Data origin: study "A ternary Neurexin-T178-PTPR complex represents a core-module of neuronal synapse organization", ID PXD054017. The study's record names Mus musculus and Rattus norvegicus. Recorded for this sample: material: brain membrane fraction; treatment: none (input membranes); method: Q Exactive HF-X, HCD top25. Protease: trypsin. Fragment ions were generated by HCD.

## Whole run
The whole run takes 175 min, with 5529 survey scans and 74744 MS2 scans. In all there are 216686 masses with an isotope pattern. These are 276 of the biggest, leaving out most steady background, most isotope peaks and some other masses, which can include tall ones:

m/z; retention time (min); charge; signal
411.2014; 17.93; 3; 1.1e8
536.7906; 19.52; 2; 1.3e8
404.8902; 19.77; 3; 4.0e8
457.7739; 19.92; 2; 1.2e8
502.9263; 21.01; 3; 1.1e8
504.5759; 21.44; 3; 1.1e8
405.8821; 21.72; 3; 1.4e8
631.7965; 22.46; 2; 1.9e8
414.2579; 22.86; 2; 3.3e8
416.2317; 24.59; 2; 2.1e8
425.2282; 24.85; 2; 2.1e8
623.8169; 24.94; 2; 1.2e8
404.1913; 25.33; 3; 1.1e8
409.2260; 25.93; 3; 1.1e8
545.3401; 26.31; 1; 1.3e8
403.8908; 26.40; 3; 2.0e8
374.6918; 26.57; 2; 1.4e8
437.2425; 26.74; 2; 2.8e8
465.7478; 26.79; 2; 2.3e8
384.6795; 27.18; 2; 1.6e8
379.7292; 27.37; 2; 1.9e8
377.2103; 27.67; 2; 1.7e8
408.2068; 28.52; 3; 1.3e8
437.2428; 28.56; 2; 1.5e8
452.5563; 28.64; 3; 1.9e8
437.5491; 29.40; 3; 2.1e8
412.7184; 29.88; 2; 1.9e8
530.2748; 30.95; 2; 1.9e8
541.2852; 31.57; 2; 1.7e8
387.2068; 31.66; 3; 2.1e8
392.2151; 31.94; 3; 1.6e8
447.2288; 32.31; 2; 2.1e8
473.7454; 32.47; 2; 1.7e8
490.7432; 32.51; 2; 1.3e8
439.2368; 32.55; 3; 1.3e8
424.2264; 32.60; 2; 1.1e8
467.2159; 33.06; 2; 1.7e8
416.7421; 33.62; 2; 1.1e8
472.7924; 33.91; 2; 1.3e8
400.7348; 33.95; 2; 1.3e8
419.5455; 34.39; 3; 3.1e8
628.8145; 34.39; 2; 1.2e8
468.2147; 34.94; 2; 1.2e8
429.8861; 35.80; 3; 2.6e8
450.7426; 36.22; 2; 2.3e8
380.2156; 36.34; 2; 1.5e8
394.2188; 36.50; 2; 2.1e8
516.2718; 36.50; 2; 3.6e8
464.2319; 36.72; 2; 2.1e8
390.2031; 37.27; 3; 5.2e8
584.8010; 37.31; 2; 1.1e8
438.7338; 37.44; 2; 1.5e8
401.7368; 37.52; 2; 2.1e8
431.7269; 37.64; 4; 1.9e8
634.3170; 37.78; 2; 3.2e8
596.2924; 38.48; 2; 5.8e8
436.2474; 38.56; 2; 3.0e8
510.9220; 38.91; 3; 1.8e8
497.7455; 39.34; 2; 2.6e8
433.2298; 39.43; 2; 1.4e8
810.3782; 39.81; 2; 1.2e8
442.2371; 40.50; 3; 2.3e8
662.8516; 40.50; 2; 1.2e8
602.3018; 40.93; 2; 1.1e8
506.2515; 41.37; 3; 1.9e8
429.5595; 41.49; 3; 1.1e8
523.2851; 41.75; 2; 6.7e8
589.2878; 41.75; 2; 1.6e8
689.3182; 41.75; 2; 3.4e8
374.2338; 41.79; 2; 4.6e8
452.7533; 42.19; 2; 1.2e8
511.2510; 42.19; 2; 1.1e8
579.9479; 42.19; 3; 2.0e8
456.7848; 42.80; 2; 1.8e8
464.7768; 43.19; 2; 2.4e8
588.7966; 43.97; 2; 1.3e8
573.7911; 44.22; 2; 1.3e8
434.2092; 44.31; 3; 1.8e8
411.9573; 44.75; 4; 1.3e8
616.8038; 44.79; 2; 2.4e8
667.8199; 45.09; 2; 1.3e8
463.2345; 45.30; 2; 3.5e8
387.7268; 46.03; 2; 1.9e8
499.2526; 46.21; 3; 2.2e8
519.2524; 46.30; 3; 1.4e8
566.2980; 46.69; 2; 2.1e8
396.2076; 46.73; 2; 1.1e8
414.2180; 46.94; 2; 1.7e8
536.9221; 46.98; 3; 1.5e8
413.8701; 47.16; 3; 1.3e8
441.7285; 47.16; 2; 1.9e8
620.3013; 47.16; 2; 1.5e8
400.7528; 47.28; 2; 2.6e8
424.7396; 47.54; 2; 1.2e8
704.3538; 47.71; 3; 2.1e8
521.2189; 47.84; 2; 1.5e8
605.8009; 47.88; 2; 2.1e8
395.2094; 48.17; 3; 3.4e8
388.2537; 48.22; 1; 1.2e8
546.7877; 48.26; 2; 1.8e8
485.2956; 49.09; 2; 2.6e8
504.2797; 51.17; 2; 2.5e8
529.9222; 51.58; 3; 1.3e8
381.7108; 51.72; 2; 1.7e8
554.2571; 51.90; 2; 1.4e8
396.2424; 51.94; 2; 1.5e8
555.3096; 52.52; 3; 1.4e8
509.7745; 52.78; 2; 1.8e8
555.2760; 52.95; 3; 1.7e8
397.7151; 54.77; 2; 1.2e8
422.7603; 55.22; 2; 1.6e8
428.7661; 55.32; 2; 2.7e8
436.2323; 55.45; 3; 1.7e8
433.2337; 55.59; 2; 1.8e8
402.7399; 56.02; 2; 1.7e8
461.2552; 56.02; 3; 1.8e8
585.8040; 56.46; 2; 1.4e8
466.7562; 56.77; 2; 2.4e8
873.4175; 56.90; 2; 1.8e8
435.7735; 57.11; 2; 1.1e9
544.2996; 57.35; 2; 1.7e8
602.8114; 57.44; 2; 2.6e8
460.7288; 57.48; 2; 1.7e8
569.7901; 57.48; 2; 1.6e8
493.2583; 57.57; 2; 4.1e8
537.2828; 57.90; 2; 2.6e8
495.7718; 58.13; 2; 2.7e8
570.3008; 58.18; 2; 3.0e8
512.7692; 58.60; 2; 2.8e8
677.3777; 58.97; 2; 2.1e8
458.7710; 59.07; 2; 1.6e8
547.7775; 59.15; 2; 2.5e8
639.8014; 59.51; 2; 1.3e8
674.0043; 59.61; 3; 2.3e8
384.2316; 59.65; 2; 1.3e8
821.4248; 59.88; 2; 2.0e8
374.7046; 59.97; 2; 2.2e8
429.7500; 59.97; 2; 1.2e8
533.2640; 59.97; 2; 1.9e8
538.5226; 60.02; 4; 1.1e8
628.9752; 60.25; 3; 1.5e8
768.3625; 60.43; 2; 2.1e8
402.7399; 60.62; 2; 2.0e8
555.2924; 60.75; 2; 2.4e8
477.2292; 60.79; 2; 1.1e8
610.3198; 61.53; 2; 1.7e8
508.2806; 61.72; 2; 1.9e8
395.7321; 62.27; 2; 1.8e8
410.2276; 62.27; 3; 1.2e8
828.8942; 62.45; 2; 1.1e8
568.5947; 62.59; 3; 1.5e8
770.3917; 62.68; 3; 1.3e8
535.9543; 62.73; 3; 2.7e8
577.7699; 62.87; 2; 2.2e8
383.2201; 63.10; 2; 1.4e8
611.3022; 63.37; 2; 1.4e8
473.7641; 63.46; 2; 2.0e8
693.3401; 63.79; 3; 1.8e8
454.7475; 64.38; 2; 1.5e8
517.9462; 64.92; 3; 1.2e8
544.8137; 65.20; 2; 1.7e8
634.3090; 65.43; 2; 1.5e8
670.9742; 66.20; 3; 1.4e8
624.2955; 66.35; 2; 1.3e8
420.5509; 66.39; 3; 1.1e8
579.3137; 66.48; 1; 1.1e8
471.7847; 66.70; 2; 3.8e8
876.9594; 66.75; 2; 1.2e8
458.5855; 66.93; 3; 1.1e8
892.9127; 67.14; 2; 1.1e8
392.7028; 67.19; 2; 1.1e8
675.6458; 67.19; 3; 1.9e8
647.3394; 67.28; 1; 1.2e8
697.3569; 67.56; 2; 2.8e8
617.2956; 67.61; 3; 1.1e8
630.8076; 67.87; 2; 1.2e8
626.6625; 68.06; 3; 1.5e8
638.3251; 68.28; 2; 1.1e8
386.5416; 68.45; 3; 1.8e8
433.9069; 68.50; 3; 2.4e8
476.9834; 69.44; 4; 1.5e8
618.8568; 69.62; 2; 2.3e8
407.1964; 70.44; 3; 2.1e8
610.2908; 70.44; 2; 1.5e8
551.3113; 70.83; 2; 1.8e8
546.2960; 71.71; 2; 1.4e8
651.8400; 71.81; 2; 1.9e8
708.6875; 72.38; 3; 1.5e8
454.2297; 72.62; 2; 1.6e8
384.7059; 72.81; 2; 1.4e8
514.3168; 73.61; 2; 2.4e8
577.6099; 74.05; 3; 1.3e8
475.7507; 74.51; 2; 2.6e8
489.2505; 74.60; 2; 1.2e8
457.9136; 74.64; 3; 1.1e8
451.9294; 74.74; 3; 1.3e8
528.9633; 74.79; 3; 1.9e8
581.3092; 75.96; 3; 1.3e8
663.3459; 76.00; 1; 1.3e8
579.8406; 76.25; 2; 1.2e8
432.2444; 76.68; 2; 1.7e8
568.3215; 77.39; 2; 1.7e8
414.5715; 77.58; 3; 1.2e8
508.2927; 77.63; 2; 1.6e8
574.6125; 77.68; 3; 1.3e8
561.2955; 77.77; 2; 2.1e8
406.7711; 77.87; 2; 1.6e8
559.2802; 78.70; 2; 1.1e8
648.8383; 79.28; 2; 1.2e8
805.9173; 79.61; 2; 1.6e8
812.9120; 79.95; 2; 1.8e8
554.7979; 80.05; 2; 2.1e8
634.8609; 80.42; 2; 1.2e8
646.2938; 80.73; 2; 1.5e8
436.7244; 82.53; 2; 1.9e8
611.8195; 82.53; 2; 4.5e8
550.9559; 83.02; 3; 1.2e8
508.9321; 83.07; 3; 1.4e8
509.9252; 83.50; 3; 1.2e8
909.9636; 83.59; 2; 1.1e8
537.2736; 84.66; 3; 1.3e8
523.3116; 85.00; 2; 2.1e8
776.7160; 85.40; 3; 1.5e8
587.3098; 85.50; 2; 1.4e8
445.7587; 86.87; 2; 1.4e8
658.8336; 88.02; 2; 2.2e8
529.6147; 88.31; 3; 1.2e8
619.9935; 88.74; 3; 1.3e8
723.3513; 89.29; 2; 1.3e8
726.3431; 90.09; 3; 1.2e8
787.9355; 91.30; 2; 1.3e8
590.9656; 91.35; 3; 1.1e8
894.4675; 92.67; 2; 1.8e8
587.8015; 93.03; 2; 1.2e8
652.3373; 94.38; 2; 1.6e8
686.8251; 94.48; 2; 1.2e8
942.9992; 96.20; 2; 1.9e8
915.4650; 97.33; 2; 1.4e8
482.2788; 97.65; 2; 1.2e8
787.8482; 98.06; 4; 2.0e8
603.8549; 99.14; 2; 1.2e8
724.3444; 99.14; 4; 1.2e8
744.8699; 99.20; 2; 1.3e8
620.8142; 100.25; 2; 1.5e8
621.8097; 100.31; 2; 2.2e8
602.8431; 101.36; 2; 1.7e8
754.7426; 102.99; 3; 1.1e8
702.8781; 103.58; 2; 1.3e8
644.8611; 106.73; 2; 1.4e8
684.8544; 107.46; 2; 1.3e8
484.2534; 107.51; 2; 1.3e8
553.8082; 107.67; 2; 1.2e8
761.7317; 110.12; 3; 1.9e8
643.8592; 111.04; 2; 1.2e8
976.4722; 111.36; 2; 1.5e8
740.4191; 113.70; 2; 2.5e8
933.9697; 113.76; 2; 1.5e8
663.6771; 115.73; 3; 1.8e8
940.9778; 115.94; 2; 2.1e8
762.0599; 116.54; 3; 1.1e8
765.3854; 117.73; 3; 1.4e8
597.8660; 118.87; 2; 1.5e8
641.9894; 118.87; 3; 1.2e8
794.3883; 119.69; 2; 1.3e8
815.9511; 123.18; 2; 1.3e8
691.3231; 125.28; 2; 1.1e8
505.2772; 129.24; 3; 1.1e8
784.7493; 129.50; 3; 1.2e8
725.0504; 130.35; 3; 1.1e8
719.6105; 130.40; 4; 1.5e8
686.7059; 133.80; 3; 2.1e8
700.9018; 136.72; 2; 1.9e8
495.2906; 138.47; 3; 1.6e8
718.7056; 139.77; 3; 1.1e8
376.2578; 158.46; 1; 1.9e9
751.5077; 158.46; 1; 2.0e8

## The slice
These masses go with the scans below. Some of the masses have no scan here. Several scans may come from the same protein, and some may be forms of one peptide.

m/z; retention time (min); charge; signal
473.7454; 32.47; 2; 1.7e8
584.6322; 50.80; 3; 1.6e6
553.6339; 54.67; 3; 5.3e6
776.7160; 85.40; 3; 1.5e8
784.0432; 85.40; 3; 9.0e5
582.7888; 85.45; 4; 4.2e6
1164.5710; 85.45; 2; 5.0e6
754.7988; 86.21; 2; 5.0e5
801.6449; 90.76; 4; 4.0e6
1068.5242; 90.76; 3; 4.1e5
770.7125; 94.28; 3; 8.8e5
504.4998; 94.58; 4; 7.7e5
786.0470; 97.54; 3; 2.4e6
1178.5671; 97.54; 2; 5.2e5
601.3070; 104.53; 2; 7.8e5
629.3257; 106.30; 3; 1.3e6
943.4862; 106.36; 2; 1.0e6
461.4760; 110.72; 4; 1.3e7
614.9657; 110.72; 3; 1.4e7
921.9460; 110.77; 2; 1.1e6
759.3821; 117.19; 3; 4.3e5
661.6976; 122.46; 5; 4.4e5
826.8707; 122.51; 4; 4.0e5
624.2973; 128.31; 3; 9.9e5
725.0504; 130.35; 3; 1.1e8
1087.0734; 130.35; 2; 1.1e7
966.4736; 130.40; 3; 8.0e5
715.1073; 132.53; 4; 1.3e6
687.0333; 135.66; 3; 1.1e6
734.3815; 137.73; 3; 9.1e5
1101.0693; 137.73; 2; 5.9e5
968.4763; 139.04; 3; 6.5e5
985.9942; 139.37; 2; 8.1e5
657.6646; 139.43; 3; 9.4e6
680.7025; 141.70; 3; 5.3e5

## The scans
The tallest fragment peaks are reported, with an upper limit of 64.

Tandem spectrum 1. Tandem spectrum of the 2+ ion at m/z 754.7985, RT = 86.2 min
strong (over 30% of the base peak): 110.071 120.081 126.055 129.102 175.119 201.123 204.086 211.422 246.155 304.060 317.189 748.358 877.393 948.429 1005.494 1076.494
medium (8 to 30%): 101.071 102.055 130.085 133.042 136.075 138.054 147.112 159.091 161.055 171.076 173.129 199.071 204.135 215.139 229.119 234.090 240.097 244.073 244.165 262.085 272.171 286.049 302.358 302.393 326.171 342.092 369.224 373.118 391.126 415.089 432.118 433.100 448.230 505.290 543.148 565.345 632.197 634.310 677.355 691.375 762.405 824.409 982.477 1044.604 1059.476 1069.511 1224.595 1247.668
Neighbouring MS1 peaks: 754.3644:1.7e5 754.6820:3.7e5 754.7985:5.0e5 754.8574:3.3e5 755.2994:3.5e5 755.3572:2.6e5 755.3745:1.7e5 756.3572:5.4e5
Interpretation: (+27.99)-DC(+57.02)EQAENWMAAR
Confidence: medium
Other candidates: n/a
Annotated peaks:
ion	m/z
imm. Q	101.071
imm. E	102.055
imm. C(cam)	133.042
imm. W	159.091
y_1	175.119
y_2	246.155
b_2-H2O	286.049
b_2	304.060
y_3	317.189
b_3-H2O	415.089
b_3	433.100
y_4	448.230
b_4-H2O	543.148
b_5	632.197
y_5	634.310
y_6	748.358
y_7	877.393
y_8	948.429
y_9-NH3	1059.476
y_9	1076.494

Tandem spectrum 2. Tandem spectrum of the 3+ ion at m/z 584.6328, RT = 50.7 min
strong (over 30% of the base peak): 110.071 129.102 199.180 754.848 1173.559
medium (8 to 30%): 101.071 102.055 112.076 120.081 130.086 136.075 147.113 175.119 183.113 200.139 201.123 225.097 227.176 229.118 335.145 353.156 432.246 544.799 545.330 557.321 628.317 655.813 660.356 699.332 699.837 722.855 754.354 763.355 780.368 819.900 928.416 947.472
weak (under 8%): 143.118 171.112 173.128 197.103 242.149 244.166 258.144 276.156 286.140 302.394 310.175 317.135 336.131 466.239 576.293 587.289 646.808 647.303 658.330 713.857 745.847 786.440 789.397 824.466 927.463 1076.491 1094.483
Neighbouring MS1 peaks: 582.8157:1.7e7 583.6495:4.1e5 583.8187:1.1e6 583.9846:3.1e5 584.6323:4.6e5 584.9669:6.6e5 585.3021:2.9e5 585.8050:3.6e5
Interpretation: LIQSHPESAEDLK(+27.99)EK
Confidence: fairly high
Other candidates: n/a
Annotated peaks:
ion	m/z
imm. Q	101.071
imm. E	102.055
imm. H	110.071
y_1-H2O	129.102
y_1-NH3	130.086
y_1	147.113
int. SH-CO	197.103
a_2	199.180
int. DL-CO	201.123
int. SH	225.097
b_2	227.176
int. DL	229.118
int. IQ	242.149
y_2-H2O	258.144
y_2	276.156
int. K(+27.99)E	286.140
int. QSH-H2O	335.145
int. QSH	353.156
y_3	432.246
int. IQSH	466.239
y_4	545.330
y_10++	587.289
y_11-H2O++	646.808
y_11-NH3++	647.303
y_11++	655.813
y_5	660.356
y_12++	699.332
y_12++ iso1	699.837
y_13-H2O++	754.354
y_13-NH3++	754.848
y_13++	763.355
y_6	789.397
y_14++	819.900
y_8	947.472
y_10	1173.559

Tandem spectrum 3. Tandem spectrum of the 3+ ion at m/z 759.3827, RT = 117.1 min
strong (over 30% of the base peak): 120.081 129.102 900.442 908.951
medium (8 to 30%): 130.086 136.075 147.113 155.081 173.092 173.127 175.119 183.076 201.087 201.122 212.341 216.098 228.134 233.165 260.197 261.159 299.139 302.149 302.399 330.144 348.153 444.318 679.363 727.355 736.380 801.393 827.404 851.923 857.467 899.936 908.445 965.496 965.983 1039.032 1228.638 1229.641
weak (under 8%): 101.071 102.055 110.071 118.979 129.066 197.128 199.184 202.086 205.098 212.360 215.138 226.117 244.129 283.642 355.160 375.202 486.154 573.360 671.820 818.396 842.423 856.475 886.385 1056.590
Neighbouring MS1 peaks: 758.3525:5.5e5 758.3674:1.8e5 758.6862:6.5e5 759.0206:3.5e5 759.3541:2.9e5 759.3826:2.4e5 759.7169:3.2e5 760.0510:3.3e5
Interpretation: EAFLNTEDKGDSLDS(-18.01)VEALIK
Confidence: low
Other candidates: EAFLNTEDKGDSLD(-18.01)SVEALIK [very low]; EAFLNTEDKGDS(-18.01)LDSVEALIK [very low]
Localization is not certain.
Annotated peaks for the first candidate:
ion	m/z
a_1	102.055
imm. F	120.081
y_1-H2O	129.102
y_1-NH3	130.086
y_1	147.113
a_2	173.092
b_2-H2O	183.076
b_2	201.087
b_2 iso1	202.086
y_2	260.197
b_3-H2O	330.144
b_3	348.153
int. FLN	375.202
y_4	444.318
y_5	573.360
y_14++	736.380
y_16-H2O++	842.423
y_8	856.475
y_17-NH3++	899.936
y_17-NH3++ iso1	900.442
y_17++	908.445
y_10	1056.590
y_12	1228.638
y_12 iso1	1229.641

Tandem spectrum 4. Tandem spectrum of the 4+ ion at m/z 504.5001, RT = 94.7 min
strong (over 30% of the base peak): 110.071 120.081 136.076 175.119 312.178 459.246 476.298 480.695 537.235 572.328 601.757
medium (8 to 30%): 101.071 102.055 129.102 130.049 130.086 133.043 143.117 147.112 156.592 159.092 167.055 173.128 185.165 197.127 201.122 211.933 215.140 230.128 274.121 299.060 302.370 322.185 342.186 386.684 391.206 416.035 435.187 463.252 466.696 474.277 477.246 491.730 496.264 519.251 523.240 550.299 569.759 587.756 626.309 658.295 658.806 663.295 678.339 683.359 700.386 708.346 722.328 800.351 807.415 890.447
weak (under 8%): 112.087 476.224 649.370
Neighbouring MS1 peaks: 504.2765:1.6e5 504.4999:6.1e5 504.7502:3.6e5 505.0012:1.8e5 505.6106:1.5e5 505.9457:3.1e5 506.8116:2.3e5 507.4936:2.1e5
Interpretation: RMM(+15.99)LDHC(+57.02)LELQLFHR
Confidence: low
Other candidates: RM(+15.99)MLDHC(+57.02)LELQLFHR [low]
Localization is not certain.
Annotated peaks for the first candidate:
ion	m/z
imm. Q	101.071
imm. E	102.055
imm. H	110.071
imm. R-NH3	112.087
imm. F	120.081
imm. C(cam)	133.043
y_2++	156.592
y_1	175.119
y_3++	230.128
int. C(+57.02)L	274.121
y_2	312.178
y_5-NH3++	342.186
b_3	435.187
y_3	459.246
y_7-NH3++	463.252
b_7++	480.695
b_8++	537.235
y_4	572.328
b_9++	601.757
b_10++	658.295
b_10++ iso1	658.806
b_5	663.295
y_5-NH3	683.359
y_5	700.386
b_11++	722.328
b_6	800.351

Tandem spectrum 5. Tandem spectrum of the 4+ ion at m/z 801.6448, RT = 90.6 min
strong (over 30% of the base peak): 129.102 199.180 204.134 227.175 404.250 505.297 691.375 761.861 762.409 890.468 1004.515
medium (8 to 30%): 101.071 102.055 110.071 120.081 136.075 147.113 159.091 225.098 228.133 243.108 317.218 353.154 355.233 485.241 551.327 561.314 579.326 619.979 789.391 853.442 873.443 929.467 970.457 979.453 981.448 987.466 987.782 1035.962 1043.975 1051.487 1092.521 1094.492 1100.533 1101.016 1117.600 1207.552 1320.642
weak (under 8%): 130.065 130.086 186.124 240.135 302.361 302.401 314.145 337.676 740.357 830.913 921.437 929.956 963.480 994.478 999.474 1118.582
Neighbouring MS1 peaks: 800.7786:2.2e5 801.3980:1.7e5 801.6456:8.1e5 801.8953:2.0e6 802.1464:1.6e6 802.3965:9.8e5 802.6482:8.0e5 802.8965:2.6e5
Interpretation: LIQSHPESAEDLKEKC(+47.98)TELNQAWTSLGK
Confidence: fairly high
Other candidates: n/a
Annotated peaks:
ion	m/z
imm. Q	101.071
imm. E	102.055
imm. H	110.071
y_1-H2O	129.102
y_1-NH3	130.086
y_1	147.113
imm. W	159.091
y_2-H2O	186.124
a_2	199.180
y_2	204.134
int. SH	225.098
b_2	227.175
int. LN	228.133
int. NQ	243.108
int. NQA	314.145
y_3	317.218
y_6-NH3++	337.676
int. QSH	353.154
b_3	355.233
y_4	404.250
int. ELNQ	485.241
y_5	505.297
a_5	551.327
b_5-H2O	561.314
b_5	579.326
y_6	691.375
y_7	762.409
b_14++	789.391
b_15++	853.442
y_8-NH3	873.443
y_8	890.468
y_24+++	921.437
b_9	963.480
b_17-H2O++	970.457
b_17++	979.453
y_9	1004.515
b_18++	1043.975
b_10	1092.521
b_19++	1100.533
b_19++ iso1	1101.016
y_10	1117.600
b_11	1207.552
b_12	1320.642

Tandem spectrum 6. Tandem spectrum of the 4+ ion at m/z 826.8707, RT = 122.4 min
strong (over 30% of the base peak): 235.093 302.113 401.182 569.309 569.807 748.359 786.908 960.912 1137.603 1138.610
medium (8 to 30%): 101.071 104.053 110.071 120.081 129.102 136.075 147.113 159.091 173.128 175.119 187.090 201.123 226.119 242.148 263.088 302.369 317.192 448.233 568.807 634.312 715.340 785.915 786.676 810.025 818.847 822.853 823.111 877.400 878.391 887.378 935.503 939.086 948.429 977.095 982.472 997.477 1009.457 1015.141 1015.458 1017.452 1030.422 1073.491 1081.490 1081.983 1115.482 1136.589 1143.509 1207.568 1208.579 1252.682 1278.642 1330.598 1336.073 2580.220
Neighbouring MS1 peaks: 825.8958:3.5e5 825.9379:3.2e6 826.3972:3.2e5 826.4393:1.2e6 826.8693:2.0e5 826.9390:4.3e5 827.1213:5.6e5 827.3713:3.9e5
Interpretation: MMLDHC(+57.02)LELQLFHRDC(+57.02)EQAENWMAAR
Confidence: high
Other candidates: n/a
Annotated peaks:
ion	m/z
imm. Q	101.071
imm. M	104.053
imm. H	110.071
imm. F	120.081
imm. W	159.091
y_1	175.119
a_2	235.093
b_2	263.088
y_3	317.192
y_4	448.233
y_5	634.312
y_6	748.359
b_19+++	810.025
y_13++	818.847
y_7	877.400
y_7 iso1	878.391
y_14++	887.378
y_8	948.429
y_15++	960.912
y_23+++	977.095
y_16++	1017.452
b_8	1030.422
y_17++	1081.490
y_17++ iso1	1081.983
b_9	1143.509
y_21-NH3++	1330.598
b_21++	1336.073

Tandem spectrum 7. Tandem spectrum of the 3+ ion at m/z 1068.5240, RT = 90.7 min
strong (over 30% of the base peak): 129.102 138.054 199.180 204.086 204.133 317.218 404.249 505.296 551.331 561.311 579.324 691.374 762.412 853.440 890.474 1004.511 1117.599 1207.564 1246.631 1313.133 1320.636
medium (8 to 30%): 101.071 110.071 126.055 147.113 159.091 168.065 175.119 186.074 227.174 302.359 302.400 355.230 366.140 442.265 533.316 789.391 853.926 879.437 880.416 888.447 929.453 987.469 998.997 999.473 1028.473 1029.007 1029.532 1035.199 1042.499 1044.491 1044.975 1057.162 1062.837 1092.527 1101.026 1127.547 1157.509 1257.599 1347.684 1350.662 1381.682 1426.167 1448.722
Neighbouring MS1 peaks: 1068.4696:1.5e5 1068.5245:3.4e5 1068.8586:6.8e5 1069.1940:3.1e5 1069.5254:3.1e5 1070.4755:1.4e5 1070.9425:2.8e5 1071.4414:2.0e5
Same neutral mass as scan 5, in a different charge state and at about the same time. The peaks in common include scan 5's y_3, y_4, y_5, y_6, y_7, y_8, y_9 and y_10.
Interpretation: LIQSHPESAEDLKEKC(+47.98)TELNQAWTSLGK
Confidence: fairly high
Other candidates: n/a
Annotated peaks:
ion	m/z
imm. Q	101.071
imm. H	110.071
y_1-H2O	129.102
y_1	147.113
imm. W	159.091
a_2	199.180
y_2	204.133
b_2	227.174
y_3	317.218
b_3	355.230
y_4	404.249
b_4	442.265
y_5	505.296
a_5	551.331
b_5-H2O	561.311
b_5	579.324
y_6	691.374
y_7	762.412
b_14++	789.391
b_15++	853.440
y_8	890.474
y_17++	998.997
y_9	1004.511
prec-NH3+++	1062.837
b_10	1092.527
y_10	1117.599
b_11	1207.564
y_11	1246.631
y_23++	1313.133
b_12	1320.636
y_12	1347.684
b_13	1448.722

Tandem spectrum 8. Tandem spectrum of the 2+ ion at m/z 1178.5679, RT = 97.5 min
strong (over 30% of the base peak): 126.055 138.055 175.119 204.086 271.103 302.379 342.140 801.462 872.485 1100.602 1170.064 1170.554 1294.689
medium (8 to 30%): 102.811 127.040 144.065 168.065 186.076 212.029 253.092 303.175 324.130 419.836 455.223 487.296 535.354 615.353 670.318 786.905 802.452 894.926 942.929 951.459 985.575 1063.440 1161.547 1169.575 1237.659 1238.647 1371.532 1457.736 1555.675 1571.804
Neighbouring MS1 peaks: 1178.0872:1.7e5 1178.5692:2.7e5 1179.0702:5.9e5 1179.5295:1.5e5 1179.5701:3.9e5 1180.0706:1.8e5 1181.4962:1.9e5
Interpretation: (+27.99)-NQALNTDNYGHDLASVQALQR
Confidence: fairly high
Other candidates: n/a
Annotated peaks:
ion	m/z
y_1	175.119
b_2-H2O	253.092
b_2	271.103
y_2	303.175
b_3-H2O	324.130
b_3	342.140
b_4	455.223
y_4	487.296
y_5	615.353
b_6	670.318
y_7	801.462
y_7 iso1	802.452
y_8	872.485
y_17-NH3++	942.929
y_17++	951.459
y_9	985.575
y_10	1100.602
prec-H2O++	1169.575
prec-NH3++	1170.064
prec-NH3++ iso1	1170.554
y_11	1237.659
y_11 iso1	1238.647
y_12	1294.689
b_12	1371.532
y_13	1457.736
b_14	1555.675
y_14	1571.804

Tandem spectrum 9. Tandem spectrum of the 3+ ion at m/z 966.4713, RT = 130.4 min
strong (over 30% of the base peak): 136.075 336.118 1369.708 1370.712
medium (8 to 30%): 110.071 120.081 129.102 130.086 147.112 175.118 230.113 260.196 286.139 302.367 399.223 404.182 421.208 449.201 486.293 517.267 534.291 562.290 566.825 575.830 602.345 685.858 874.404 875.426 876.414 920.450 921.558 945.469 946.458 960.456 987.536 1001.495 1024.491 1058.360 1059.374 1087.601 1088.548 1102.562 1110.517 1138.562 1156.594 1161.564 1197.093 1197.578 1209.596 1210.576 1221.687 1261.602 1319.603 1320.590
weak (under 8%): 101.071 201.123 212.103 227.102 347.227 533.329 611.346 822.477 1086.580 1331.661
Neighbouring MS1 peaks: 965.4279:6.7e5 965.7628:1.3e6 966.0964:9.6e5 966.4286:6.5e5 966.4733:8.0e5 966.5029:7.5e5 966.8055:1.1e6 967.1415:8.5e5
Interpretation: AGTFQAFEQFGQQLLAHGHYASPEIK, carrying a sodium ion in place of a proton (+21.982 Da) at an undetermined site
Confidence: low
Other candidates: n/a
Annotated peaks:
ion	m/z
a_2	101.071
imm. H	110.071
imm. F	120.081
y_1-H2O	129.102
y_1-NH3	130.086
imm. Y	136.075
y_1	147.112
b_3-H2O	212.103
b_3	230.113
y_2	260.196
y_4	486.293
prec-H2O+++	960.456
y_9	1001.495
y_10	1138.562
y_20++	1161.564
y_21++	1197.093
y_21++ iso1	1197.578
y_11	1209.596
b_24++	1319.603

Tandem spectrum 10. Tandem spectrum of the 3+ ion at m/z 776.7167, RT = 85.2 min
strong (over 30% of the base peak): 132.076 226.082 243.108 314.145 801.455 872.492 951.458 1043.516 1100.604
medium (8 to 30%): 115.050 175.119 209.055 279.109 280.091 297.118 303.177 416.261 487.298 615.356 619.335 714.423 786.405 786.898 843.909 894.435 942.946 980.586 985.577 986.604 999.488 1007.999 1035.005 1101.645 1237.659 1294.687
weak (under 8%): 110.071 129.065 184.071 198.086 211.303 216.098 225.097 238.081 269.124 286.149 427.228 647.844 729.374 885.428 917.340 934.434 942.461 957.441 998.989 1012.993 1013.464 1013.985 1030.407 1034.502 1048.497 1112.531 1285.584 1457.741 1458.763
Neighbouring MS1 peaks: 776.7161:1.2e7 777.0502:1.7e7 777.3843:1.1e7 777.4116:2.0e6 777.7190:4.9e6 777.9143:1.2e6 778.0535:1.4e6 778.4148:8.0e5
Against scan 8, this peptide measures about 27.99 Da lighter. Recurring here: scan 8's y_7, y_8, y_9, y_10, y_11, y_12, y_13 and y_17++. Moved by the same mass: that scan's b_2 to 243.108, b_3 to 314.145, b_4 to 427.228.
Interpretation: NQALNTDNYGHDLASVQALQR
Confidence: high
Other candidates: n/a
Annotated peaks:
ion	m/z
imm. H	110.071
y_1	175.119
int. NT-H2O	198.086
int. NT	216.098
b_2-H2O	225.097
b_2-NH3	226.082
b_2	243.108
a_3	286.149
b_3-NH3	297.118
y_2	303.177
b_3	314.145
y_3	416.261
b_4	427.228
y_4	487.298
y_5	615.356
y_11++	619.335
y_12++	647.844
y_6	714.423
y_13++	729.374
y_14++	786.405
y_14++ iso1	786.898
y_7	801.455
y_15++	843.909
y_8	872.492
y_16-H2O++	885.428
y_16++	894.435
y_17-NH3++	942.946
y_17++	951.458
y_9	985.577
y_18-H2O++	998.989
y_18-NH3++	999.488
y_18++	1007.999
y_19-H2O++	1034.502
y_19-NH3++	1035.005
y_19++	1043.516
y_10	1100.604
y_11	1237.659
y_12	1294.687
y_13	1457.741
y_13 iso1	1458.763

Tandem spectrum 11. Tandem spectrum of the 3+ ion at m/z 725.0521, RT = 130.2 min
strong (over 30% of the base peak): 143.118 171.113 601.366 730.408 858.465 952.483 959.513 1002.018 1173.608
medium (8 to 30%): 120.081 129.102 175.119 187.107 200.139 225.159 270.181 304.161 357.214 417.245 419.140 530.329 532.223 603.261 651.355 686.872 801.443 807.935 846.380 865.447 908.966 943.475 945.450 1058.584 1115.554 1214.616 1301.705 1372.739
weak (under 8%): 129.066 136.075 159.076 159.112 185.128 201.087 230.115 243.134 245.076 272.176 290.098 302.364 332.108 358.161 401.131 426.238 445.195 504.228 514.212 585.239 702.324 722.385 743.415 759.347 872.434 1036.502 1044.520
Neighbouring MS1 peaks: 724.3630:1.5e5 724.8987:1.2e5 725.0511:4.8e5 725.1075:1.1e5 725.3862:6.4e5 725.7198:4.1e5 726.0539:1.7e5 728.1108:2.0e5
Interpretation: GLVSSDELAKDVTGAEALLER
Confidence: high
Other candidates: n/a
Annotated peaks:
ion	m/z
int. GA	129.066
a_2	143.118
int. TG	159.076
int. VS-CO	159.112
b_2	171.113
y_1	175.119
int. LA	185.128
int. VS	187.107
int. AK	200.139
int. AE	201.087
int. TGA	230.115
int. EL	243.134
int. DE	245.076
b_3	270.181
int. SSD	290.098
y_2	304.161
int. SDE	332.108
b_4	357.214
int. DEL	358.161
y_3	417.245
int. SSDE	419.140
b_5-H2O	426.238
int. SDEL	445.195
y_4	530.329
y_5	601.366
y_12++	651.355
y_6	730.408
y_14++	743.415
y_7	801.443
y_15++	807.935
y_8	858.465
y_16++	865.447
b_9	872.434
y_17++	908.966
y_18-H2O++	943.475
y_18++	952.483
y_9	959.513
y_19++	1002.018
y_10	1058.584
b_11	1115.554
y_11	1173.608
b_12	1214.616
y_12	1301.705

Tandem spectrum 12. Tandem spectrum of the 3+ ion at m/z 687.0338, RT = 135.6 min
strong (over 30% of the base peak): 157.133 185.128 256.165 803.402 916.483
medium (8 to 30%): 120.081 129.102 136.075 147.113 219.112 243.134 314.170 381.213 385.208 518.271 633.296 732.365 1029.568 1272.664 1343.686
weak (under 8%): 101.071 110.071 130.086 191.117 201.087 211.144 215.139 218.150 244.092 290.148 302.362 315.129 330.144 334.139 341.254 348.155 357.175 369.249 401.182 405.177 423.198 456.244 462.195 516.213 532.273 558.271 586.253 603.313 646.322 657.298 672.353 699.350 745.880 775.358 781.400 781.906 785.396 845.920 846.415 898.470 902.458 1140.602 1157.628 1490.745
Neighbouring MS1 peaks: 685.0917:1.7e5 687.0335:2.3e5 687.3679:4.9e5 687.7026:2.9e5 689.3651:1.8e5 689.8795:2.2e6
Interpretation: IAALQ(+0.98)AFADQLIAVDHYAK
Confidence: high
Other candidates: n/a
Annotated peaks:
ion	m/z
imm. Q	101.071
imm. H	110.071
imm. F	120.081
y_1-H2O	129.102
y_1-NH3	130.086
imm. Y	136.075
y_1	147.113
a_2	157.133
b_2	185.128
int. AF-CO	191.117
int. Q(+0.98)A	201.087
int. LQ(+0.98)-CO	215.139
y_2	218.150
int. AF	219.112
int. LQ(+0.98)	243.134
int. DQ	244.092
b_3	256.165
int. AFA	290.148
int. ALQ(+0.98)	314.170
int. ADQ	315.129
int. FAD	334.139
a_4	341.254
int. Q(+0.98)AF	348.155
int. DQL	357.175
b_4	369.249
y_3	381.213
int. AALQ(+0.98)	385.208
int. AFAD	405.177
int. AVDH	423.198
int. FADQ	462.195
y_4	518.271
y_5	633.296
y_12++	672.353
y_6	732.365
y_13++	745.880
y_14++	781.400
y_14++ iso1	781.906
y_7-H2O	785.396
y_7	803.402
y_15++	845.920
y_15++ iso1	846.415
y_8-H2O	898.470
b_9	902.458
y_8	916.483
y_9	1029.568
y_10-NH3	1140.602
y_10	1157.628
y_11	1272.664
y_12	1343.686
y_13	1490.745

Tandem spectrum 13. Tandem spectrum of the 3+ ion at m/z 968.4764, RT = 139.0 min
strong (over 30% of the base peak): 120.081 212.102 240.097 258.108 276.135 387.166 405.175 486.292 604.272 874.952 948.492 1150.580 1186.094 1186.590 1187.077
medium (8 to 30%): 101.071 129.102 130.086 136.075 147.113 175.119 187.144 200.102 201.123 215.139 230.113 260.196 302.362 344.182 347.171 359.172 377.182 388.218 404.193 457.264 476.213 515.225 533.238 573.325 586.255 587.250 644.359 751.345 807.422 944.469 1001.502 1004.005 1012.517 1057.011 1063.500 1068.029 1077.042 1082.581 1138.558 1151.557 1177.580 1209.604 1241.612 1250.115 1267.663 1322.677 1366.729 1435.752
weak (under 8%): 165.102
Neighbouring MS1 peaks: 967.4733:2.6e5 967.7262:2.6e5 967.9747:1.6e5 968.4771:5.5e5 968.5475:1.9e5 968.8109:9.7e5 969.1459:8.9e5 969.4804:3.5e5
Interpretation: (+27.99)-AGTFQAFEQFGQQLLAHGHYASPEIK
Confidence: fairly high
Other candidates: n/a
Annotated peaks:
ion	m/z
imm. Q	101.071
imm. F	120.081
y_1-H2O	129.102
y_1-NH3	130.086
imm. Y	136.075
y_1	147.113
int. QA	200.102
a_3	230.113
b_3-H2O	240.097
b_3	258.108
y_2	260.196
int. FQ	276.135
int. FQA	347.171
a_4	377.182
b_4-H2O	387.166
b_4	405.175
int. QAFE	476.213
y_4	486.292
b_5-H2O	515.225
b_5	533.238
y_5	573.325
b_6-H2O	586.255
b_6-NH3	587.250
b_6	604.272
y_6	644.359
b_7	751.345
y_7	807.422
y_16++	874.952
y_8	944.469
y_17++	948.492
y_9	1001.502
y_18-NH3++	1004.005
y_18++	1012.517
y_19-H2O++	1068.029
y_19++	1077.042
y_10	1138.558
y_20++	1150.580
y_21-NH3++	1177.580
y_21++	1186.094
y_21++ iso1	1186.590
y_21++ iso2	1187.077
y_11	1209.604
y_22-NH3++	1241.612
y_22++	1250.115
y_12	1322.677
y_13	1435.752

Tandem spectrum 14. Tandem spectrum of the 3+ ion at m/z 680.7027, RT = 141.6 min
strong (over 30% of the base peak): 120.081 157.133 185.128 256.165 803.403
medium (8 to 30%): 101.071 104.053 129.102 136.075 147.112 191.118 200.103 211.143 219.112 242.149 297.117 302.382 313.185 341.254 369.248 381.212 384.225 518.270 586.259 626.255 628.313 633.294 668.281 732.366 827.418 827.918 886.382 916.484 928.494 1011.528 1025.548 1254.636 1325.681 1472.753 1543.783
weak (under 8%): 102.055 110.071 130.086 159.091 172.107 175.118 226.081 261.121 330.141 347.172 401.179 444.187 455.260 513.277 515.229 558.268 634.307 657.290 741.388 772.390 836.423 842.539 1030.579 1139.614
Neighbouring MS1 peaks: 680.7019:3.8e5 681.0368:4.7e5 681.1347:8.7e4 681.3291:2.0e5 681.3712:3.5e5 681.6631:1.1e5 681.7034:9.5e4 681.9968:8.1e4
Relative to scan 12, this peptide measures about 18.99 Da lighter. The peaks in common include that scan's b_4, y_1, y_3, y_4, y_5, y_6, y_7 and y_8. Shifted by that mass, divided by the ion's charge: that scan's y_15++ to 836.423.
Interpretation: IAALQAFAD(-18.01)QLIAVDHYAK
Confidence: medium
Other candidates: n/a
Annotated peaks:
ion	m/z
imm. Q	101.071
imm. H	110.071
imm. F	120.081
y_1-H2O	129.102
y_1-NH3	130.086
imm. Y	136.075
y_1	147.112
a_2	157.133
int. QA-CO	172.107
b_2	185.128
int. AF-CO	191.118
int. QA	200.103
int. AF	219.112
int. D(-18.01)Q	226.081
int. LQ	242.149
b_3	256.165
int. AD(-18.01)Q	297.117
int. ALQ	313.185
a_4	341.254
int. QAF	347.172
b_4	369.248
y_3	381.212
int. AALQ	384.225
int. FAD(-18.01)Q	444.187
int. VDHY	515.229
y_4	518.270
y_5	633.294
y_5 iso1	634.307
y_6	732.366
y_14++	772.390
y_7	803.403
y_15-H2O++	827.418
y_15-NH3++	827.918
y_15++	836.423
y_8	916.484
y_17++	928.494
b_10	1011.528
y_10-H2O	1139.614
y_11	1254.636
y_12	1325.681
y_13	1472.753
y_14	1543.783

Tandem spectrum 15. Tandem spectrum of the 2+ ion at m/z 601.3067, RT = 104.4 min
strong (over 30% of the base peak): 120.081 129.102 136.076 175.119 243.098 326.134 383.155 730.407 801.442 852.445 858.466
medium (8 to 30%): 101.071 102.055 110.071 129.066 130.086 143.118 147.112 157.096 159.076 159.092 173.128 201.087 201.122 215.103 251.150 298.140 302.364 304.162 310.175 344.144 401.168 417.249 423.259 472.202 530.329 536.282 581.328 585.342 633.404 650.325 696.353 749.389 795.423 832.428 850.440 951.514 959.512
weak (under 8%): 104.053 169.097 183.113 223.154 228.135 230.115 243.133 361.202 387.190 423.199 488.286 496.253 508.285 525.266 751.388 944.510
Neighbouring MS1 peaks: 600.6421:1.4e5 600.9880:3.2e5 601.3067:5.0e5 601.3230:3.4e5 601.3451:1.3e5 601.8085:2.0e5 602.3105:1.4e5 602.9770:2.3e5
Relative to scan 11, the neutral mass is about 971.54 Da lighter. The peaks in common include scan 11's y_1, y_2, y_3, y_4, y_6, y_7, y_8 and y_9.
Interpretation: (+27.99)-DVTGAEALLER
Confidence: fairly high
Other candidates: n/a
Annotated peaks:
ion	m/z
int. GA-CO	101.071
imm. E	102.055
int. GA	129.066
int. TG	159.076
int. VT-CO	173.128
y_1	175.119
int. VT-H2O	183.113
int. AE	201.087
int. VT	201.122
a_2	215.103
int. TGA	230.115
b_2	243.098
int. LE	243.133
y_2	304.162
b_3-H2O	326.134
b_3	344.144
b_4-H2O	383.155
b_4	401.168
y_3	417.249
b_5	472.202
y_4	530.329
y_6	730.407
y_7	801.442
y_8	858.466
y_9	959.512

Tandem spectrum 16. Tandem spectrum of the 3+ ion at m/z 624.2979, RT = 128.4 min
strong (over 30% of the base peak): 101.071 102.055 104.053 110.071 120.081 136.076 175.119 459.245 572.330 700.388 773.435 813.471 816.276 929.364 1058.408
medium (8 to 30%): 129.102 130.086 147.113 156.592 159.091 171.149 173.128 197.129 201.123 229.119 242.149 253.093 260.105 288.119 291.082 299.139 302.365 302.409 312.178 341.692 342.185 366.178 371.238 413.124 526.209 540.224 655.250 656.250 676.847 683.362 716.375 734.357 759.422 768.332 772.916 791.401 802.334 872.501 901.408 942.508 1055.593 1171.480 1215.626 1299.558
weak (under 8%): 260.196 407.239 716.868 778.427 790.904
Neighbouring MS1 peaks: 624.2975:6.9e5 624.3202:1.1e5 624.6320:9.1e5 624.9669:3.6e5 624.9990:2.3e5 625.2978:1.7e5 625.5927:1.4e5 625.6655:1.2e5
Interpretation: (+27.99)-MMLDHC(+57.02)LELQLFHR
Confidence: medium
Other candidates: n/a
Annotated peaks:
ion	m/z
imm. Q	101.071
imm. E	102.055
imm. M	104.053
imm. H	110.071
imm. F	120.081
y_2++	156.592
y_1	175.119
int. LD-CO	201.123
int. LD	229.119
int. LQ	242.149
int. DH	253.093
b_2	291.082
y_2	312.178
y_5-NH3++	342.185
int. LDH	366.178
y_6++	407.239
int. DHC(+57.02)	413.124
y_3	459.245
int. LDHC(+57.02)	526.209
int. HC(+57.02)LE	540.224
y_4	572.330
b_5	656.250
y_10++	676.847
y_5-NH3	683.362
y_5	700.388
y_11++	734.357
y_12++	790.904
y_12++ iso1	791.401
y_6	813.471
b_6	816.276
b_7	929.364
y_7	942.508
y_8	1055.593
b_8	1058.408
b_9	1171.480
y_9	1215.626
b_10	1299.558

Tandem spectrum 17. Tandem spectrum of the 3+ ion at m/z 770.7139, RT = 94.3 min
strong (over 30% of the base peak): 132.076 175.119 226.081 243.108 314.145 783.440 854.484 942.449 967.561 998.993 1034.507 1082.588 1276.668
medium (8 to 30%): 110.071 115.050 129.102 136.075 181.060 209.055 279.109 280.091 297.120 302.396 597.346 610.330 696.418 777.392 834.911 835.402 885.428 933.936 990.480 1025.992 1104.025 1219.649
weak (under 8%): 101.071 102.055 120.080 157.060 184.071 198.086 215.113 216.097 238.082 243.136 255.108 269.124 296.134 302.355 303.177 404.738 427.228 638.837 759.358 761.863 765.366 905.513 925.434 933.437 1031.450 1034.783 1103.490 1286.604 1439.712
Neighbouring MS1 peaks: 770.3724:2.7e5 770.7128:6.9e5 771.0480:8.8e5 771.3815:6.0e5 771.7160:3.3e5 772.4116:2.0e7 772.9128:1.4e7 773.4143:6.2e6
Interpretation: unidentified

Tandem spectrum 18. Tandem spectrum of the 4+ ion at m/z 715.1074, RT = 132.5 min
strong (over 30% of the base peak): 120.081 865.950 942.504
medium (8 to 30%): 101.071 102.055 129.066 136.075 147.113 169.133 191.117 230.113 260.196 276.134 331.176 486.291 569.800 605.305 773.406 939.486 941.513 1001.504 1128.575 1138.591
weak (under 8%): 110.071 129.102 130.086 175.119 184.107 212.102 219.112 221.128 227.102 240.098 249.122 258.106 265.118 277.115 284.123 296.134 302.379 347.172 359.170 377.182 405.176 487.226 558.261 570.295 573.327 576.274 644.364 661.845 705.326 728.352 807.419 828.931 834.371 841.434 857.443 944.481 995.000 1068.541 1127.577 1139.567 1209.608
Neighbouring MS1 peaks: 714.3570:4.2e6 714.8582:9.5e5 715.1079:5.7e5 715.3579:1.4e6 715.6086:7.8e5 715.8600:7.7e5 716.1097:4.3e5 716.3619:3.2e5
Interpretation: none found

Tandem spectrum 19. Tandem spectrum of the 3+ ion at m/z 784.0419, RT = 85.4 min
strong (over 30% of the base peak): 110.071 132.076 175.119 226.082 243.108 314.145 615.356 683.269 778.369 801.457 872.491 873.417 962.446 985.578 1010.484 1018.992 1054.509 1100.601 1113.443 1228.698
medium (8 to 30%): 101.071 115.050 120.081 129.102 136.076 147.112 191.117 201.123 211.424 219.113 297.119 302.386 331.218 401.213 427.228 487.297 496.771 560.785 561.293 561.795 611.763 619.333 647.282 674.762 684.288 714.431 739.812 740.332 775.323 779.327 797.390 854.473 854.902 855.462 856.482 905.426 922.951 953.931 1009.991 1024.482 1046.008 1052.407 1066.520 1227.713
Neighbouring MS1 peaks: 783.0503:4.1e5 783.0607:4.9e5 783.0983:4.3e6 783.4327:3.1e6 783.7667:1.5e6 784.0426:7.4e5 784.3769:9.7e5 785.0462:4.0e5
Interpretation: no peptide assigned

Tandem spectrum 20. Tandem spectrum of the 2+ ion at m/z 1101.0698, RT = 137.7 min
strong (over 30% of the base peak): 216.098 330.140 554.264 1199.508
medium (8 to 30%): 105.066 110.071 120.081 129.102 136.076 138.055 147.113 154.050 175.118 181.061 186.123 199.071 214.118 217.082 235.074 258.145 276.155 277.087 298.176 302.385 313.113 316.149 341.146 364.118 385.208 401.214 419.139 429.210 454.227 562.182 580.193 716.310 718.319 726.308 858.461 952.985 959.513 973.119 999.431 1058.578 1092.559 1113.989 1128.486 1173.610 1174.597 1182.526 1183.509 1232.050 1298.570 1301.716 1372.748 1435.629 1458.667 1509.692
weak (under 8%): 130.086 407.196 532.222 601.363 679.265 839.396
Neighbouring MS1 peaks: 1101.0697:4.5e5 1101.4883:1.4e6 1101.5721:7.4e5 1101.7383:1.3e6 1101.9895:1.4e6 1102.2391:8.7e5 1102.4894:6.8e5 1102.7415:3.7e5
Compared with scan 11, the neutral mass is about 27.99 Da heavier. Shared peaks include scan 11's y_1, y_5, y_8, y_9, y_10, y_11 and y_12. Shifted by that mass: scan 11's b_3 to 298.176, b_4 to 385.208.
Interpretation: (+27.99)-GLVSSDELAKDVTGAEALLER
Confidence: fairly high
Other candidates: n/a
Annotated peaks:
ion	m/z
y_1	175.118
b_3	298.176
b_4	385.208
b_5-H2O	454.227
y_5	601.363
b_7	716.310
y_8	858.461
y_9	959.513
y_10	1058.578
prec-NH3++	1092.559
y_11	1173.610
y_11 iso1	1174.597
y_12	1301.716
y_13	1372.748

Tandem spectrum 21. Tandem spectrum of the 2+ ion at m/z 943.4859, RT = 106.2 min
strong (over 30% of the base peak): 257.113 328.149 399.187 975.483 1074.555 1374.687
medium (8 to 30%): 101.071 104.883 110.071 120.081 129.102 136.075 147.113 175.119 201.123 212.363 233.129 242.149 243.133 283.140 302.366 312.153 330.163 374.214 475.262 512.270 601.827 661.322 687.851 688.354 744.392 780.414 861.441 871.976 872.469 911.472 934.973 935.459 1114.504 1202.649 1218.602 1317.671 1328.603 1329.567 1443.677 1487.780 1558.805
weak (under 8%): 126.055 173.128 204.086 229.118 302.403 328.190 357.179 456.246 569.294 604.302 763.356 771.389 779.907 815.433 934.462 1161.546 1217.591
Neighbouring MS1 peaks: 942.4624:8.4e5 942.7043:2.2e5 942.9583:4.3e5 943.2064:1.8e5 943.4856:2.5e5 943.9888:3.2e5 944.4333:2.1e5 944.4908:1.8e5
Interpretation: (+27.99)-DLAALGDKVNSLGETAQR
Confidence: fairly high
Other candidates: n/a
Annotated peaks:
ion	m/z
imm. Q	101.071
int. SL-CO	173.128
y_1	175.119
int. SL	201.123
a_2	229.118
int. ALG	242.149
b_2	257.113
b_3	328.149
int. ALGD	357.179
y_3	374.214
b_4	399.187
b_9++	456.246
y_4	475.262
b_5	512.270
b_6	569.294
y_11++	601.827
y_5	604.302
y_6	661.322
y_13++	687.851
y_13++ iso1	688.354
y_14++	744.392
y_15-NH3++	771.389
y_15++	779.907
y_16++	815.433
y_8	861.441
y_17++	871.976
y_17++ iso1	872.469
b_9	911.472
prec-NH3++	934.973
y_9	975.483
y_10	1074.555
y_11	1202.649
y_12	1317.671
y_13	1374.687
y_14	1487.780
y_15	1558.805

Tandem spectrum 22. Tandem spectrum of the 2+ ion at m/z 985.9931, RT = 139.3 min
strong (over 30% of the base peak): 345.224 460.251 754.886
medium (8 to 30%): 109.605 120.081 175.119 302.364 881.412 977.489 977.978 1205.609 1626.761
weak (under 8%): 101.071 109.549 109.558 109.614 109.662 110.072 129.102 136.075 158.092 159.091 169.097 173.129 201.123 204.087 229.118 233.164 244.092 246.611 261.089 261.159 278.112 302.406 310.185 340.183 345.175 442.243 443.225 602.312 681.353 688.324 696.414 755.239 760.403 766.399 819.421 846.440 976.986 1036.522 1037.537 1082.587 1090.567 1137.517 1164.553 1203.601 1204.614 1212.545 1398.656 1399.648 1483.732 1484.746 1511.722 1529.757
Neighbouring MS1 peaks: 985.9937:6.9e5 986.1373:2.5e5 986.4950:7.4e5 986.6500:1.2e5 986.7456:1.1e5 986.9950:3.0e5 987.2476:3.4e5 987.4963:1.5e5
Interpretation: FLSDFRDLMSWIN(+0.98)GIR
Confidence: high
Other candidates: n/a
Annotated peaks:
ion	m/z
imm. F	120.081
y_1-NH3	158.092
imm. W	159.091
int. LS-CO	173.129
y_1	175.119
int. LS	201.123
int. DL	229.118
a_2	233.164
b_2	261.159
y_3	345.224
y_4-H2O	442.243
y_4-NH3	443.225
y_4	460.251
y_11++	681.353
y_12++	754.886
b_6	766.399
y_7	846.440
b_7	881.412
prec-H2O++	976.986
y_8	977.489
y_9	1090.567
y_10	1205.609
b_11	1398.656
b_11 iso1	1399.648
a_12	1483.732
a_12 iso1	1484.746
b_12	1511.722
b_13	1626.761

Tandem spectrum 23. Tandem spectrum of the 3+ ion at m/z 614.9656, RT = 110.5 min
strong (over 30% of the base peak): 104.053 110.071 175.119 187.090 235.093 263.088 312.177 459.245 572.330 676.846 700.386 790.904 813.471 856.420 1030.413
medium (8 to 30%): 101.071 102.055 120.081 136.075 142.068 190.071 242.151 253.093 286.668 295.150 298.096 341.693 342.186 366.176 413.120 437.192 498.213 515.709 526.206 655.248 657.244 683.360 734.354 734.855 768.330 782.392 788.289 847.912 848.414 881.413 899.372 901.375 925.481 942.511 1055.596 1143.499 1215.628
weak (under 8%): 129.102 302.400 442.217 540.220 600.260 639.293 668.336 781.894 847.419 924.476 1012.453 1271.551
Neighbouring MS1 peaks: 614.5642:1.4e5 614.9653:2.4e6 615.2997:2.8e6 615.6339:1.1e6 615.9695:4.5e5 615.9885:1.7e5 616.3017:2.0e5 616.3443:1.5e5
Relative to scan 6, the neutral mass is about 1461.58 Da lighter. The peaks in common include that scan's b_2, b_8, b_9 and y_1. Shifted by that mass, divided by the ion's charge: scan 6's y_16++ to 286.668 (y_4++ here).
Interpretation: MMLDHC(+57.02)LELQLFHR
Confidence: high
Other candidates: n/a
Annotated peaks:
ion	m/z
imm. Q	101.071
imm. E	102.055
imm. M	104.053
imm. H	110.071
imm. F	120.081
y_1	175.119
a_2	235.093
int. LQ	242.151
int. DH	253.093
b_2	263.088
y_4++	286.668
y_2-NH3	295.150
int. HC(+57.02)	298.096
y_2	312.177
y_5-NH3++	342.186
int. LDH	366.176
int. DHC(+57.02)	413.120
y_3-NH3	442.217
y_3	459.245
b_8++	515.709
int. LDHC(+57.02)	526.206
int. HC(+57.02)LE	540.220
y_4	572.330
y_10-NH3++	668.336
y_10++	676.846
y_5-NH3	683.360
y_5	700.386
y_11++	734.354
y_11++ iso1	734.855
y_12-H2O++	781.894
y_12-NH3++	782.392
b_6	788.289
y_12++	790.904
y_6	813.471
y_13-H2O++	847.419
y_13-NH3++	847.912
y_13-NH3++ iso1	848.414
y_13++	856.420
b_7	901.375
y_7-NH3	925.481
y_7	942.511
b_8	1030.413
y_8	1055.596
b_9	1143.499
y_9	1215.628
b_10	1271.551

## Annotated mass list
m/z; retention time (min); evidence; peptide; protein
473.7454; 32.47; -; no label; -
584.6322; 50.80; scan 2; LIQSHPESAEDLK(+27.99)EK; Sptan1
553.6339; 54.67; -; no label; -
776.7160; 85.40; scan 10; NQALNTDNYGHDLASVQALQR; Sptan1
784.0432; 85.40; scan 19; no label; -
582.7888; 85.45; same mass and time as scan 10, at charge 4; NQALNTDNYGHDLASVQALQR; Sptan1
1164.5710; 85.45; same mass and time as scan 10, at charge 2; NQALNTDNYGHDLASVQALQR; Sptan1
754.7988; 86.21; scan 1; (+27.99)-DC(+57.02)EQAENWMAAR (uncertain); Sptan1, if the peptide is right
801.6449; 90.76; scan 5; LIQSHPESAEDLKEKC(+47.98)TELNQAWTSLGK; Sptan1
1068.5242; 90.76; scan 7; LIQSHPESAEDLKEKC(+47.98)TELNQAWTSLGK; Sptan1
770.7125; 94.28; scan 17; no label; -
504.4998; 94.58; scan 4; RMM(+15.99)LDHC(+57.02)LELQLFHR (site uncertain); Sptan1
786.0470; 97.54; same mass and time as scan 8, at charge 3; (+27.99)-NQALNTDNYGHDLASVQALQR; Sptan1
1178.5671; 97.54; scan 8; (+27.99)-NQALNTDNYGHDLASVQALQR; Sptan1
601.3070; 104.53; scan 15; (+27.99)-DVTGAEALLER; Sptan1
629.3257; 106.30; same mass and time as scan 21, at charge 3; (+27.99)-DLAALGDKVNSLGETAQR; Sptan1
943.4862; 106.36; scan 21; (+27.99)-DLAALGDKVNSLGETAQR; Sptan1
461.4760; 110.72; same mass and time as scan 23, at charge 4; MMLDHC(+57.02)LELQLFHR; Sptan1
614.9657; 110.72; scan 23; MMLDHC(+57.02)LELQLFHR; Sptan1
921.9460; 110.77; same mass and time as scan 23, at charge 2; MMLDHC(+57.02)LELQLFHR; Sptan1
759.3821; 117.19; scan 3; EAFLNTEDKGDSLDS(-18.01)VEALIK (site uncertain); Sptan1
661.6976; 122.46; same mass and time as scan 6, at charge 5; MMLDHC(+57.02)LELQLFHRDC(+57.02)EQAENWMAAR; Sptan1
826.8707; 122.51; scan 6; MMLDHC(+57.02)LELQLFHRDC(+57.02)EQAENWMAAR; Sptan1
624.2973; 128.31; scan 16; (+27.99)-MMLDHC(+57.02)LELQLFHR (uncertain); Sptan1, if the peptide is right
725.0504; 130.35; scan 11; GLVSSDELAKDVTGAEALLER; Sptan1
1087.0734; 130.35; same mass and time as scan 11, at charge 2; GLVSSDELAKDVTGAEALLER; Sptan1
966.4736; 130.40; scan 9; AGTFQAFEQFGQQLLAHGHYASPEIK + a sodium ion in place of a proton (+21.982 Da) (site open) (only a guess); Sptan1, if the peptide is right
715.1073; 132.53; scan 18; no label; -
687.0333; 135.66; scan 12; IAALQ(+0.98)AFADQLIAVDHYAK; Sptan1
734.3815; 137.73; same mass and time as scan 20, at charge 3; (+27.99)-GLVSSDELAKDVTGAEALLER; Sptan1
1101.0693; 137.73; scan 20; (+27.99)-GLVSSDELAKDVTGAEALLER; Sptan1
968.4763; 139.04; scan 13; (+27.99)-AGTFQAFEQFGQQLLAHGHYASPEIK; Sptan1
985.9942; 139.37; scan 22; FLSDFRDLMSWIN(+0.98)GIR; Sptan1
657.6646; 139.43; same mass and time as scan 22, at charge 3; FLSDFRDLMSWIN(+0.98)GIR; Sptan1
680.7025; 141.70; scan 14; IAALQAFAD(-18.01)QLIAVDHYAK (uncertain); Sptan1, if the peptide is right

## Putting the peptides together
- Scans 2, 3, 4, 5, 6, 7, 8, 10, 11, 12, 13, 15, 20, 21, 22 and 23: 13 peptides of Spectrin alpha chain, non-erythrocytic 1 (Sptan1, P16546). These scans cover residues 1253-1273, 1281-1326, 1344-1380, 1392-1417, 1438-1485 and 1501-1519 of its 2472 residues. Scans 1, 9, 14 and 16 may belong here too.